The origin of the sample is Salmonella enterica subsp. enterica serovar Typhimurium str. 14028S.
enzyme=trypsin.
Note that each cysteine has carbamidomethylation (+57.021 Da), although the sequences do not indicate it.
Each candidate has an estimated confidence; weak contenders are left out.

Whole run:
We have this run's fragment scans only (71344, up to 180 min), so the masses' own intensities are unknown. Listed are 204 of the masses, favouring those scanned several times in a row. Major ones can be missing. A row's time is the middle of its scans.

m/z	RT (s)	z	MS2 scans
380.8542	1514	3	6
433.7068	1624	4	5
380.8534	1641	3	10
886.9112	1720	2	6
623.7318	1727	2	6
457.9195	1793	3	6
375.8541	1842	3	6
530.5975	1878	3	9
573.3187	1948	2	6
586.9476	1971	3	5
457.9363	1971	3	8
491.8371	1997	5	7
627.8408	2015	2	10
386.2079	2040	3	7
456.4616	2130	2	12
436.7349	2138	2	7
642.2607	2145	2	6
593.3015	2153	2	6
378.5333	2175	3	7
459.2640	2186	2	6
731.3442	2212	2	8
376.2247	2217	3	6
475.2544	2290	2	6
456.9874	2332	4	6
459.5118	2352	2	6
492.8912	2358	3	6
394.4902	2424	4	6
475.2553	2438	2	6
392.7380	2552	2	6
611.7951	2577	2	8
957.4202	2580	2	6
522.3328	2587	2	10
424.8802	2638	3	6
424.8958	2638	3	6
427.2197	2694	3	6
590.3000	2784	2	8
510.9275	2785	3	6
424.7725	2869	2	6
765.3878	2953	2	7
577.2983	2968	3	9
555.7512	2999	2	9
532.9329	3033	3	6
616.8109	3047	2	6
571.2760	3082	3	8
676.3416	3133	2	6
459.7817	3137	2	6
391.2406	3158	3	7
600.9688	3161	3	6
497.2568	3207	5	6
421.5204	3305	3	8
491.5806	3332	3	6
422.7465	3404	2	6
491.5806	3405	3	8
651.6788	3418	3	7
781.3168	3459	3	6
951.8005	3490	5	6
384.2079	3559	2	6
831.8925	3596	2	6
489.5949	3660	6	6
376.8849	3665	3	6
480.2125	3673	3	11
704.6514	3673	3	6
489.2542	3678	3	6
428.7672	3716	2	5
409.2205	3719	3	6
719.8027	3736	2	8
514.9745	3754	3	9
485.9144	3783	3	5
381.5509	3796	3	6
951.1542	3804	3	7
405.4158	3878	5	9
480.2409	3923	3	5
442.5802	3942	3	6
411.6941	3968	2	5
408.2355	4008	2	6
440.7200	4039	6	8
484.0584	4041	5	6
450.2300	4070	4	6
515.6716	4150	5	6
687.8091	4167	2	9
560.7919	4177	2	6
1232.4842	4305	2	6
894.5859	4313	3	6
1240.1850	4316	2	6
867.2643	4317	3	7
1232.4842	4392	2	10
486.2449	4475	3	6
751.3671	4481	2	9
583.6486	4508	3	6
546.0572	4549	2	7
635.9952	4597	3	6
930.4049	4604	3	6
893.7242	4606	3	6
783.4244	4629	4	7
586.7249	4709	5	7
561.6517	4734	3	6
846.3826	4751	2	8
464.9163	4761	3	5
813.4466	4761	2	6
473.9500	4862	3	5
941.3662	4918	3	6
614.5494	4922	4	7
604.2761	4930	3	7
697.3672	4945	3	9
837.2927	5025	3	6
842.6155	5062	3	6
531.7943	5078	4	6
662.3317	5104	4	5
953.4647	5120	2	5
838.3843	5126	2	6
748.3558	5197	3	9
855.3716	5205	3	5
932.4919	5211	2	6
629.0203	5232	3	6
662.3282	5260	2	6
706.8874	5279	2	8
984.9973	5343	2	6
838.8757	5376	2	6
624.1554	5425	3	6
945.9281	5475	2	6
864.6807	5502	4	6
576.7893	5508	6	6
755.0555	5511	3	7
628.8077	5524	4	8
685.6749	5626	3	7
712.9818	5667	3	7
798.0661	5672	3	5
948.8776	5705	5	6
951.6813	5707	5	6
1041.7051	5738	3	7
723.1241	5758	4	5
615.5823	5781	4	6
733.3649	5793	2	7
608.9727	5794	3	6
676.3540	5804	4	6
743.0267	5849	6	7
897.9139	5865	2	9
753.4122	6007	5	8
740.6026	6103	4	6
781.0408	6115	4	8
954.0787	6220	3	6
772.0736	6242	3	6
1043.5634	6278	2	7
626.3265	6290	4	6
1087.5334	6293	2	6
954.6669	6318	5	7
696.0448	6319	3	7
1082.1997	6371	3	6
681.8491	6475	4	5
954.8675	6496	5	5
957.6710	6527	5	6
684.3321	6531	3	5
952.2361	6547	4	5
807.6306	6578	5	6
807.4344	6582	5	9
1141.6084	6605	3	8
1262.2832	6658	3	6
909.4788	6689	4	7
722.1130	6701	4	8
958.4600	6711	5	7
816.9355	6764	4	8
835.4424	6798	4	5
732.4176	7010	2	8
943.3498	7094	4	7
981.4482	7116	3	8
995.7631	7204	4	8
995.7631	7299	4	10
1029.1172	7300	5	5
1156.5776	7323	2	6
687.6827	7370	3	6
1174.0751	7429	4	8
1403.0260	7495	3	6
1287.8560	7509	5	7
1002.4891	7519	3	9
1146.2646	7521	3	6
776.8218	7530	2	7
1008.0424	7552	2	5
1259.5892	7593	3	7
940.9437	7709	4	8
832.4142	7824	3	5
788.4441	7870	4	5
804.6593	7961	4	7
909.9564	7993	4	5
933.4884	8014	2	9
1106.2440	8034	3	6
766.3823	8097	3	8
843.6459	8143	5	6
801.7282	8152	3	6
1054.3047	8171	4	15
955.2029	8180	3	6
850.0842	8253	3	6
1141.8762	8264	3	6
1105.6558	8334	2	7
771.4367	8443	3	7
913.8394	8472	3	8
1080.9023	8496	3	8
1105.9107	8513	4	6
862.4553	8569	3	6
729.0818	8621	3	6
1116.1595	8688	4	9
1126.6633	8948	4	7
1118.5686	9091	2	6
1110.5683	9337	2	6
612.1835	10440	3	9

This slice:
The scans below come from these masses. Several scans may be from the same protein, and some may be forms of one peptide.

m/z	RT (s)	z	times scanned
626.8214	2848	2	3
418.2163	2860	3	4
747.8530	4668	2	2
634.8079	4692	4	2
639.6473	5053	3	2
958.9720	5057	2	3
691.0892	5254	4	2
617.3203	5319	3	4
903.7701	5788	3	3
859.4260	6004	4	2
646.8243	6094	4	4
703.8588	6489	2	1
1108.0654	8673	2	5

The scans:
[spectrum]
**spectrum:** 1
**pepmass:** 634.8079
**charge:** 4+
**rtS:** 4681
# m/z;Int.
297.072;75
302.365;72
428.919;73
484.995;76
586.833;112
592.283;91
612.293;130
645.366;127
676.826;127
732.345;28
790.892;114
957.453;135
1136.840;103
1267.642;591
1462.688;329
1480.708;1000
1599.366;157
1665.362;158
Matched peaks:
y10^2 612.293
y12 +EQ 1480.708
b9 957.453
y12-H2O 1462.688
y12-NH3^2 732.345
Putative IDs: {"DGTIHQFSAVEQDDQRSAYQLK": 0.60}

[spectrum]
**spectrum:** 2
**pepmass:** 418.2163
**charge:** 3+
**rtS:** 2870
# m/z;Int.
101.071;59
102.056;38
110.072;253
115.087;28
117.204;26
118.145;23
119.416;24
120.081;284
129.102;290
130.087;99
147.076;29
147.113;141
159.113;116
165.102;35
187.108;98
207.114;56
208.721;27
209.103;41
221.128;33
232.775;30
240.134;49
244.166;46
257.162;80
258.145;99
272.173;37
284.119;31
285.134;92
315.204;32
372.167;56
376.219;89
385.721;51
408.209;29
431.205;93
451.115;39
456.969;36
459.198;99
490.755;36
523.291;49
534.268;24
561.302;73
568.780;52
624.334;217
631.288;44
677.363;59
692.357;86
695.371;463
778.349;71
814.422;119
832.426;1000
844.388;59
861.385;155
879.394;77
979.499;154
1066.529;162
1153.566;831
Matched peaks:
y1 +K 147.113
y3 +TQ 376.219
y4 +F 523.291
y5 +T 624.334
y6 +A 695.371
y7 +H 832.426
y8 +F 979.499
y9 +S 1066.529
y10 +S 1153.566
b2 +VS 187.108
y1-H2O 129.102
y1-NH3 130.087
y2-H2O 257.162
y2-NH3 258.145
y6-H2O 677.363
y7-H2O 814.422
y7-NH3^2 408.209
a2 159.113
internal HA 209.103
internal FH 285.134
internal SFH 372.167
internal SSFH 459.198
imm. Q 101.071
imm. H 110.072
imm. F 120.081
Putative IDs: {"VSSFHATFTQK": 0.99}

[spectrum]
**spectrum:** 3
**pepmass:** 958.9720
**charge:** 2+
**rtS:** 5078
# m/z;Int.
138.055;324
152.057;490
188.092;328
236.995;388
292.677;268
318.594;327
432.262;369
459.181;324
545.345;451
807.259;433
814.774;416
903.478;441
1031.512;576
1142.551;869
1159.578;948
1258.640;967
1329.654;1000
Matched peaks:
y3 +WVK 432.262
y4 +L 545.345
y9 1031.512
y10 +Q 1159.578
y11 +V 1258.640
y12 +A 1329.654
y10-NH3 1142.551
Putative IDs: {"VTDGSGAAVQEGQGDLWVK": 0.90}

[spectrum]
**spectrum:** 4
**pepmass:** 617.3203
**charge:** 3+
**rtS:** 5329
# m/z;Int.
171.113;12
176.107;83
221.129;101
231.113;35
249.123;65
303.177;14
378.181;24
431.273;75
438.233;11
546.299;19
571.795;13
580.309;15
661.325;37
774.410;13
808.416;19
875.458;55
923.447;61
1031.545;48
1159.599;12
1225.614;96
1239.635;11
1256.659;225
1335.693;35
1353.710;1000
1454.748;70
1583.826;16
Matched peaks:
y3 +QRK 431.273
y4 +D 546.299
y5 +D 661.325
y6 +I 774.410
y7 +T 875.458
y7^2 438.233
y9 +GV 1031.545
y10 +Q 1159.599
y10^2 580.309
y11 +P 1256.659
y12 +P 1353.710
y13 +T 1454.748
b2 +FT 249.123
y10-NH3^2 571.795
y11-NH3 1239.635
y12-H2O 1335.693
y14-H2O 1583.826
b2-H2O 231.113
b3-H2O 378.181
a2 221.129
Putative IDs: {"FTFTPPQGVTIDDQRK": 0.99}

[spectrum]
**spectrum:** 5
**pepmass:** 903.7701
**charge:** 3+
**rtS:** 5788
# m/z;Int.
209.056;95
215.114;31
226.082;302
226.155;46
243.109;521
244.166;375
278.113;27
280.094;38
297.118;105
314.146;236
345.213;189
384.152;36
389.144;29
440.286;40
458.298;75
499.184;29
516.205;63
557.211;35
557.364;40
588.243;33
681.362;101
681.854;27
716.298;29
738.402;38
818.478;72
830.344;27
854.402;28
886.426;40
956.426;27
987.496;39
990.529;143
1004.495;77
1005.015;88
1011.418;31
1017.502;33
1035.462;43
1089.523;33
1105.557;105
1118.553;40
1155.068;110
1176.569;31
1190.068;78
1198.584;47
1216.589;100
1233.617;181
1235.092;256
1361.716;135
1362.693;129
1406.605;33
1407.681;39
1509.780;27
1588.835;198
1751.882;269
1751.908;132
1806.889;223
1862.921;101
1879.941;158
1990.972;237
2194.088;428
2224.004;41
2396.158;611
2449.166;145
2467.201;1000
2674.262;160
Matched peaks:
y2 +PK 244.166
y3 +T 345.213
y4 +L 458.298
y5 +V 557.364
y7 +NF 818.478
y9 +GD 990.529
y10 +D 1105.557
y11 +Q 1233.617
y12 +K 1361.716
y12^2 681.362
y14 +NI 1588.835
y15 +Y 1751.908
y16 +Q 1879.941
y18 +WQ 2194.088
y19^2 +D 1155.068
y20 +S 2396.158
y20^2 1198.584
y21 +A 2467.201
b2 +NQ 243.109
b3 +A 314.146
b5 +SD 516.205
b7 +WQ 830.344
y2-H2O 226.155
y4-H2O 440.286
y11-NH3 1216.589
y16-NH3 1862.921
y17-NH3 1990.972
y20-NH3^2 1190.068
y21-H2O 2449.166
b2-NH3 226.082
b3-NH3 297.118
b4-NH3 384.152
b5-NH3 499.184
a2 215.114
internal YN 278.113
internal SDW 389.144
Putative IDs: {"NQASDWQQYNIKQDGDNFVLTPK": 0.99}

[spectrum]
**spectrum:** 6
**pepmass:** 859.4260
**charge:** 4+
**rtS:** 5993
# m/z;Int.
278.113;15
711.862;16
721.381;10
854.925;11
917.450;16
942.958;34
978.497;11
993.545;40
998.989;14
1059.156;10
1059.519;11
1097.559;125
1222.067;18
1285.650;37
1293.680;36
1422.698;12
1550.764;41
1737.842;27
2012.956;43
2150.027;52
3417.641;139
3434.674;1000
Matched peaks:
y8 993.545
y15 1737.842
y16^2 +F 942.958
y17 +Q 2012.956
y18 +H 2150.027
y28^3 1059.519
b12 1285.650
b13 +H 1422.698
b13^2 711.862
b14 +Q 1550.764
b28^3 1059.156
prec-H2O^4 854.925
prec 3434.674
Putative IDs: {"(-17.03)-QFTINVGRDGTIHQFSAVEQDDQRSAYQLK": 0.60}

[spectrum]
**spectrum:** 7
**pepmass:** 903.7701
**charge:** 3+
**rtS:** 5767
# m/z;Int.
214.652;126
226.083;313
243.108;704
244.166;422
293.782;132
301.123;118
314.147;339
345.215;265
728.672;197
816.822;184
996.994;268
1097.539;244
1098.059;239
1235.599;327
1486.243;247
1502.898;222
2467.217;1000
The same precursor as scan 5 and at about the same time. Recurring here: that scan's b2, b3, y2, y3 and y21.
Matched peaks:
y2 +PK 244.166
y3 +T 345.215
y18^2 1097.539
y21 +ASD 2467.217
b2 +NQ 243.108
b3 +A 314.147
b2-NH3 226.083
Putative IDs: {"NQASDWQQYNIKQDGDNFVLTPK": 0.60}

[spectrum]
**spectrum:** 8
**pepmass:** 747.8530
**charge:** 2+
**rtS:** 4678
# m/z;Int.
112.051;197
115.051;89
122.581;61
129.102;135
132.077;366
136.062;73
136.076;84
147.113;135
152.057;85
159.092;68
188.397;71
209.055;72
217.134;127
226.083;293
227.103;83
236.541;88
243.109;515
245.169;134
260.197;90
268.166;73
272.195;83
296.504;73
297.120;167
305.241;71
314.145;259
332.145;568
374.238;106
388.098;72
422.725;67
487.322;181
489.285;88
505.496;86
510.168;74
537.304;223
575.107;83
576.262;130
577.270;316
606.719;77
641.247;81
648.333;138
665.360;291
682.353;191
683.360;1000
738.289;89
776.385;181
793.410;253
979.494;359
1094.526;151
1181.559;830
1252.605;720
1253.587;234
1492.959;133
Relative to scan 5, the neutral mass is about 1214.60 Da lighter. Recurring here: that scan's b2 and b3. Shifted by that mass: scan 5's y12 to 147.113 (y1 here), y14 to 374.238 (y3 here), y15 to 537.304 (y4 here), y18 to 979.494 (y7 here), y20 to 1181.559 (y9 here).
Matched peaks:
y1 +K 147.113
y2 +I 260.197
y3 +N 374.238
y4 +Y 537.304
y5 +Q 665.360
y6 +Q 793.410
y7 +W 979.494
y8 +D 1094.526
y9 +S 1181.559
y10 +A 1252.605
b2 +NQ 243.109
b3 +A 314.145
y1-H2O 129.102
y5-NH3 648.333
y6-NH3 776.385
b2-NH3 226.083
b3-NH3 297.120
imm. Y 136.076
imm. W 159.092
Putative IDs: {"NQASDWQQYNIK": 0.99}

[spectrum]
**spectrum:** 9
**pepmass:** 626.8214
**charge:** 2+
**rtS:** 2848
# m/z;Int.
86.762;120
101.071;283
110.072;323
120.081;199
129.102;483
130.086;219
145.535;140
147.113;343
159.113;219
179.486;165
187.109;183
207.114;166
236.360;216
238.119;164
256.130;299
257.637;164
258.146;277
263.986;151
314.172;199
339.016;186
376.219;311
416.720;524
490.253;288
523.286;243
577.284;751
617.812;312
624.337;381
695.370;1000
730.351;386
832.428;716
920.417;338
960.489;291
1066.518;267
The same neutral mass as scan 2, in a different charge state and at about the same time. The peaks in common include scan 2's b2, y1, y3, y4, y5, y6, y7 and y9.
Matched peaks:
y1 +K 147.113
y3 +TQ 376.219
y4 +F 523.286
y5 +T 624.337
y6 +A 695.370
y7 +H 832.428
y7^2 416.720
y8^2 +F 490.253
y9 +S 1066.518
y10^2 +S 577.284
b2 +VS 187.109
b7 730.351
y1-H2O 129.102
y1-NH3 130.086
y2-NH3 258.146
b3-H2O 256.130
a2 159.113
prec-H2O^2 617.812
imm. Q 101.071
imm. H 110.072
imm. F 120.081
Putative IDs: {"VSSFHATFTQK": 0.99}

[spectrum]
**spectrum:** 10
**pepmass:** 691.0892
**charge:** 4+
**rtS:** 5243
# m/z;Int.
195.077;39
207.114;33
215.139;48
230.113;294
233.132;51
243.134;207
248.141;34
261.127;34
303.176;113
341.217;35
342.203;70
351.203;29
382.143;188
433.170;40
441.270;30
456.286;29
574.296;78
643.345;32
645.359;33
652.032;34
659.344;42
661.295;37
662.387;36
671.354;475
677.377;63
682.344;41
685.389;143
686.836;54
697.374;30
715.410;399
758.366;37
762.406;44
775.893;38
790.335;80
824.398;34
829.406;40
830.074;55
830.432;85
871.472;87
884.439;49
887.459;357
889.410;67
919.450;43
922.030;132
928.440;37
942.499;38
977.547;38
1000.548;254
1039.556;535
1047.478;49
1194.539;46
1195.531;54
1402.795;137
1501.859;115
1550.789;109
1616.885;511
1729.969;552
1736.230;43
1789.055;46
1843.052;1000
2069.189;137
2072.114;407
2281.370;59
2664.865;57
Matched peaks:
y2 +QR 303.176
y5 +QDD 661.295
y6 +E 790.335
y7 +V 889.410
y9 +SA 1047.478
y10 +F 1194.539
y22^3 829.406
b14-NH3 1550.789
b14-NH3^2 775.893
b17-NH3^2 928.440
a2 248.141
prec-NH3^4 686.836
Putative IDs: {"QFTINVGRDGTIHQFSAVEQDDQR": 0.90}
Likely co-fragmented peptide: TQLIDVIADKAELSKTQAK/3 at m/z 691.39, with b2 230.113, b4 456.286, y6 662.387, y13 1402.795, y14 1501.859, y15 1616.885, y16 1729.969, y17 1843.052

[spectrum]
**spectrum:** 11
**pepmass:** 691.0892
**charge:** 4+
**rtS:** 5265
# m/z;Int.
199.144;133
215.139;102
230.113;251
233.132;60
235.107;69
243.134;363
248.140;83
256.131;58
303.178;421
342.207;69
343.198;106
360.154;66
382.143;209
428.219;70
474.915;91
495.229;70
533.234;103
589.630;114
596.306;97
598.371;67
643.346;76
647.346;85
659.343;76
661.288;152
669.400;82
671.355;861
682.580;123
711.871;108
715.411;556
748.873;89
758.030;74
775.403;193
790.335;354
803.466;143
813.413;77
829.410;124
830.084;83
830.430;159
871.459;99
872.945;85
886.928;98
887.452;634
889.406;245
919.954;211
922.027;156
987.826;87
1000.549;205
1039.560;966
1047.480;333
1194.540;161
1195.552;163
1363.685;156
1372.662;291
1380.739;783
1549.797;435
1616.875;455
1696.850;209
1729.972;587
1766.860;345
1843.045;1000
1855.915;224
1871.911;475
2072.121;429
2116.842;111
Same precursor as scan 10 and at about the same time. Recurring here: that scan's y2, y5, y6, y7, y9, y10 and y22^3.
Matched peaks:
y2 +QR 303.178
y4 +DD 533.234
y5 +Q 661.288
y6 +E 790.335
y7 +V 889.406
y9 +SA 1047.480
y10 +F 1194.540
y20^3 758.030
y22^3 +TI 829.410
b3-NH3 360.154
b13-NH3^2 711.871
b14-H2O 1549.797
b14-H2O^2 775.403
b15-H2O 1696.850
b17-NH3 1855.915
a2 248.140
internal AVEQ 428.219
y10+i 1195.552
Putative IDs: {"QFTINVGRDGTIHQFSAVEQDDQR": 0.90}

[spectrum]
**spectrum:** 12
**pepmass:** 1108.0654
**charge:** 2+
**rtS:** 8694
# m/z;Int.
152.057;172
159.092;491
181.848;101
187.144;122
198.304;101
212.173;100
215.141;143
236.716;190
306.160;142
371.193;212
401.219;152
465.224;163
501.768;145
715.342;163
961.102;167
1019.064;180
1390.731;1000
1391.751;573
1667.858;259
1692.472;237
Matched peaks:
y12 1390.731
y14 +YN 1667.858
b2 +TL 215.141
b3 +W 401.219
a2 187.144
imm. W 159.092
Putative IDs: {"TLWFYNPFVEQATATWLK": 0.60}

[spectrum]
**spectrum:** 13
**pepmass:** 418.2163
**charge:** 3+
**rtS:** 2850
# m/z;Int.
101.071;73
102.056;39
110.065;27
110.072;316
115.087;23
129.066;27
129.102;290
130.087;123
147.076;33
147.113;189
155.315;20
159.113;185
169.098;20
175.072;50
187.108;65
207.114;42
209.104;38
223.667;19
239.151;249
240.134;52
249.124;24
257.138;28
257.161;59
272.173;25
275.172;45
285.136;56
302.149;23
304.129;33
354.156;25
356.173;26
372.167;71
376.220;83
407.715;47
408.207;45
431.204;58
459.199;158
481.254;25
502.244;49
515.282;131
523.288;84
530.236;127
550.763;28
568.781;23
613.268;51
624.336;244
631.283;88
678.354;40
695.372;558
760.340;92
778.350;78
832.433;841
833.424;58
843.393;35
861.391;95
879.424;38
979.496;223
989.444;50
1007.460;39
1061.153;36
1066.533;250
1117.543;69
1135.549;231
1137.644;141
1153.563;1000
The same precursor as scan 2 and at about the same time. Shared peaks include that scan's y3, y4, y5, y6, y7, y8, y9 and y10.
Matched peaks:
y1 +K 147.113
y2 +Q 275.172
y3 +T 376.220
y4 +F 523.288
y5 +T 624.336
y6 +A 695.372
y7 +H 832.433
y8 +F 979.496
y9 +S 1066.533
y10 +S 1153.563
b2 +VS 187.108
y1-H2O 129.102
y1-NH3 130.087
y2-H2O 257.161
y7-H2O^2 407.715
y7-NH3^2 408.207
y8-H2O^2 481.254
y10-H2O 1135.549
b2-H2O 169.098
a2 159.113
internal SS-CO 147.076
internal SS 175.072
internal HA 209.104
internal TF 249.124
internal FH-CO 257.138
internal FH 285.136
internal SFH-H2O 354.156
internal FHA 356.173
internal SFH 372.167
internal SSFH 459.199
imm. Q 101.071
imm. H 110.072
Putative IDs: {"VSSFHATFTQK": 0.99}

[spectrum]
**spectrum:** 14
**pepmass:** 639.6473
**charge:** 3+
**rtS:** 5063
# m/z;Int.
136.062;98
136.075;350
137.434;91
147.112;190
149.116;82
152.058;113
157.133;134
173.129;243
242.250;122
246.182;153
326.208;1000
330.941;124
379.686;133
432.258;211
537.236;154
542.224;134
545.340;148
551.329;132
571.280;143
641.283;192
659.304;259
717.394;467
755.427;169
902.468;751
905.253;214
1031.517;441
The same neutral mass as scan 3, in a different charge state and at about the same time. Shared peaks include that scan's y3, y4 and y9.
Matched peaks:
y1 +K 147.112
y2 +V 246.182
y3 +W 432.258
y4 +L 545.340
y6 +GD 717.394
y8 +GQ 902.468
y9 +E 1031.517
b8 659.304
y10-H2O^2 571.280
b8-H2O 641.283
a2 173.129
Putative IDs: {"VTDGSGAAVQEGQGDLWVK": 0.90}

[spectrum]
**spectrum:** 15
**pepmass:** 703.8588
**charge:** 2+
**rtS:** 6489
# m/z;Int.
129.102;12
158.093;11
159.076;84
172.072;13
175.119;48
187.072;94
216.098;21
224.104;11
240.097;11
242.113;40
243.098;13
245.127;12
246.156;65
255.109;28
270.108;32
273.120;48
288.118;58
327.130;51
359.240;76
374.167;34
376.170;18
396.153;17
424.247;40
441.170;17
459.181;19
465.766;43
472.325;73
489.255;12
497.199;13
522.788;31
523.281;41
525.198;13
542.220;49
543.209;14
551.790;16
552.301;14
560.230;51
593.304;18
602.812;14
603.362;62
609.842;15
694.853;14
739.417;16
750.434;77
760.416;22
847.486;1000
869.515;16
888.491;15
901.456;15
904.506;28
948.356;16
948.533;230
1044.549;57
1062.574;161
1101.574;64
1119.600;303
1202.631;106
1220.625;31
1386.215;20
Matched peaks:
y1 +R 175.119
y2 +A 246.156
y3 +I 359.240
y4 +L 472.325
y5 +M 603.362
y6 +F 750.434
y7 +P 847.486
y7^2 424.247
y8 +T 948.533
y9 +N 1062.574
y10 +G 1119.600
b2 +DA 187.072
b3 +T 288.118
b5 +GN 459.181
b6 +T 560.230
y1-NH3 158.093
y8-H2O^2 465.766
y9-H2O^2 522.788
y9-NH3^2 523.281
y10-NH3^2 551.790
y11-H2O 1202.631
b3-H2O 270.108
b4-H2O 327.130
b5-H2O 441.170
b6-H2O 542.220
b6-NH3 543.209
a2 159.076
prec-H2O^2 694.853
internal GN 172.072
internal NT 216.098
internal PF 245.127
internal TGN-H2O 255.109
internal TGN 273.120
internal TGNT 374.167
internal PFM 376.170
internal PFML 489.255
Putative IDs: {"DATGNTPFMLIAR": 0.99}

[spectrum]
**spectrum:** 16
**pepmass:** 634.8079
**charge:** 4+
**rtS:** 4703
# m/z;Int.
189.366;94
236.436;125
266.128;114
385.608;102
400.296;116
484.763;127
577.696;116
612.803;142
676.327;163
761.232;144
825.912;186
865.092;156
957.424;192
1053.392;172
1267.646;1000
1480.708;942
Matched peaks:
y11^2 676.327
y12 +E 1480.708
y14^2 +AV 825.912
b9 957.424
Putative IDs: {"DGTIHQFSAVEQDDQRSAYQLK": 0.60}

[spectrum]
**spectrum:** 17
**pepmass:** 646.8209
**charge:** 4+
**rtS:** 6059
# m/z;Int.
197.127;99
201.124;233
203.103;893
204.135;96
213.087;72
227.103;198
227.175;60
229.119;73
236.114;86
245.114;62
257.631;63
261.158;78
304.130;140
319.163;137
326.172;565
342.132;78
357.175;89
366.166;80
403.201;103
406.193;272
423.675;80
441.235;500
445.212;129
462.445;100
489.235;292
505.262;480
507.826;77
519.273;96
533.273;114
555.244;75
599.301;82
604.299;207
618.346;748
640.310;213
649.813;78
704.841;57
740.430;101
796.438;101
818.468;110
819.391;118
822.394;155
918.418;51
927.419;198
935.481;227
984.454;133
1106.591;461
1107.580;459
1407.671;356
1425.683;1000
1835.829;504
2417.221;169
Matched peaks:
y2 +GK 204.135
y3 +D 319.163
y4 +S 406.193
y5 +V 505.262
y6 +L 618.346
y8 +SI 818.468
b8^2 533.273
b11 +MTQ 1425.683
b13^2 +PD 819.391
b15^2 +ES 927.419
b10-H2O^2 640.310
b11-H2O 1407.671
b11-NH3^2 704.841
b15-H2O 1835.829
b15-H2O^2 918.418
internal SI 201.124
internal PD 213.087
internal IL 227.175
internal LF 261.158
internal PDE 342.132
Putative IDs: {"RPNLFNWHMTQPDESILVSDGK": 0.90}

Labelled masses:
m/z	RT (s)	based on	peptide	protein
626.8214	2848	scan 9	VSSFHATFTQK	lolA
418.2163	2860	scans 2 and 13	VSSFHATFTQK	lolA
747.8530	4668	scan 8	NQASDWQQYNIK	lolA
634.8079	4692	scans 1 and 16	DGTIHQFSAVEQDDQRSAYQLK (uncertain)	lolA, if the peptide is right
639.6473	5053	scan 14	VTDGSGAAVQEGQGDLWVK	lolA
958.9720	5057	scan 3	VTDGSGAAVQEGQGDLWVK	lolA
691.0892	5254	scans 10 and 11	QFTINVGRDGTIHQFSAVEQDDQR	lolA
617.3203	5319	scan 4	FTFTPPQGVTIDDQRK	lolA
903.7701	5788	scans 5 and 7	NQASDWQQYNIKQDGDNFVLTPK	lolA
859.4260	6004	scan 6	(-17.03)-QFTINVGRDGTIHQFSAVEQDDQRSAYQLK (uncertain)	lolA, if the peptide is right
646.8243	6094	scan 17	RPNLFNWHMTQPDESILVSDGK	lolA
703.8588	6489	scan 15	DATGNTPFMLIAR	lolA
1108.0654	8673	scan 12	TLWFYNPFVEQATATWLK (uncertain)	lolA, if the peptide is right

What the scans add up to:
- Scans 2, 3, 4, 5, 8, 9, 10, 11, 13, 14, 15 and 17: 8 peptides of Outer-membrane lipoprotein carrier protein (lolA, Q8ZQD4). These scans cover residues 34-85, 104-139, 147-170 and 188-203 of its 203 residues. Scans 1, 6, 7, 12 and 16 may belong here too.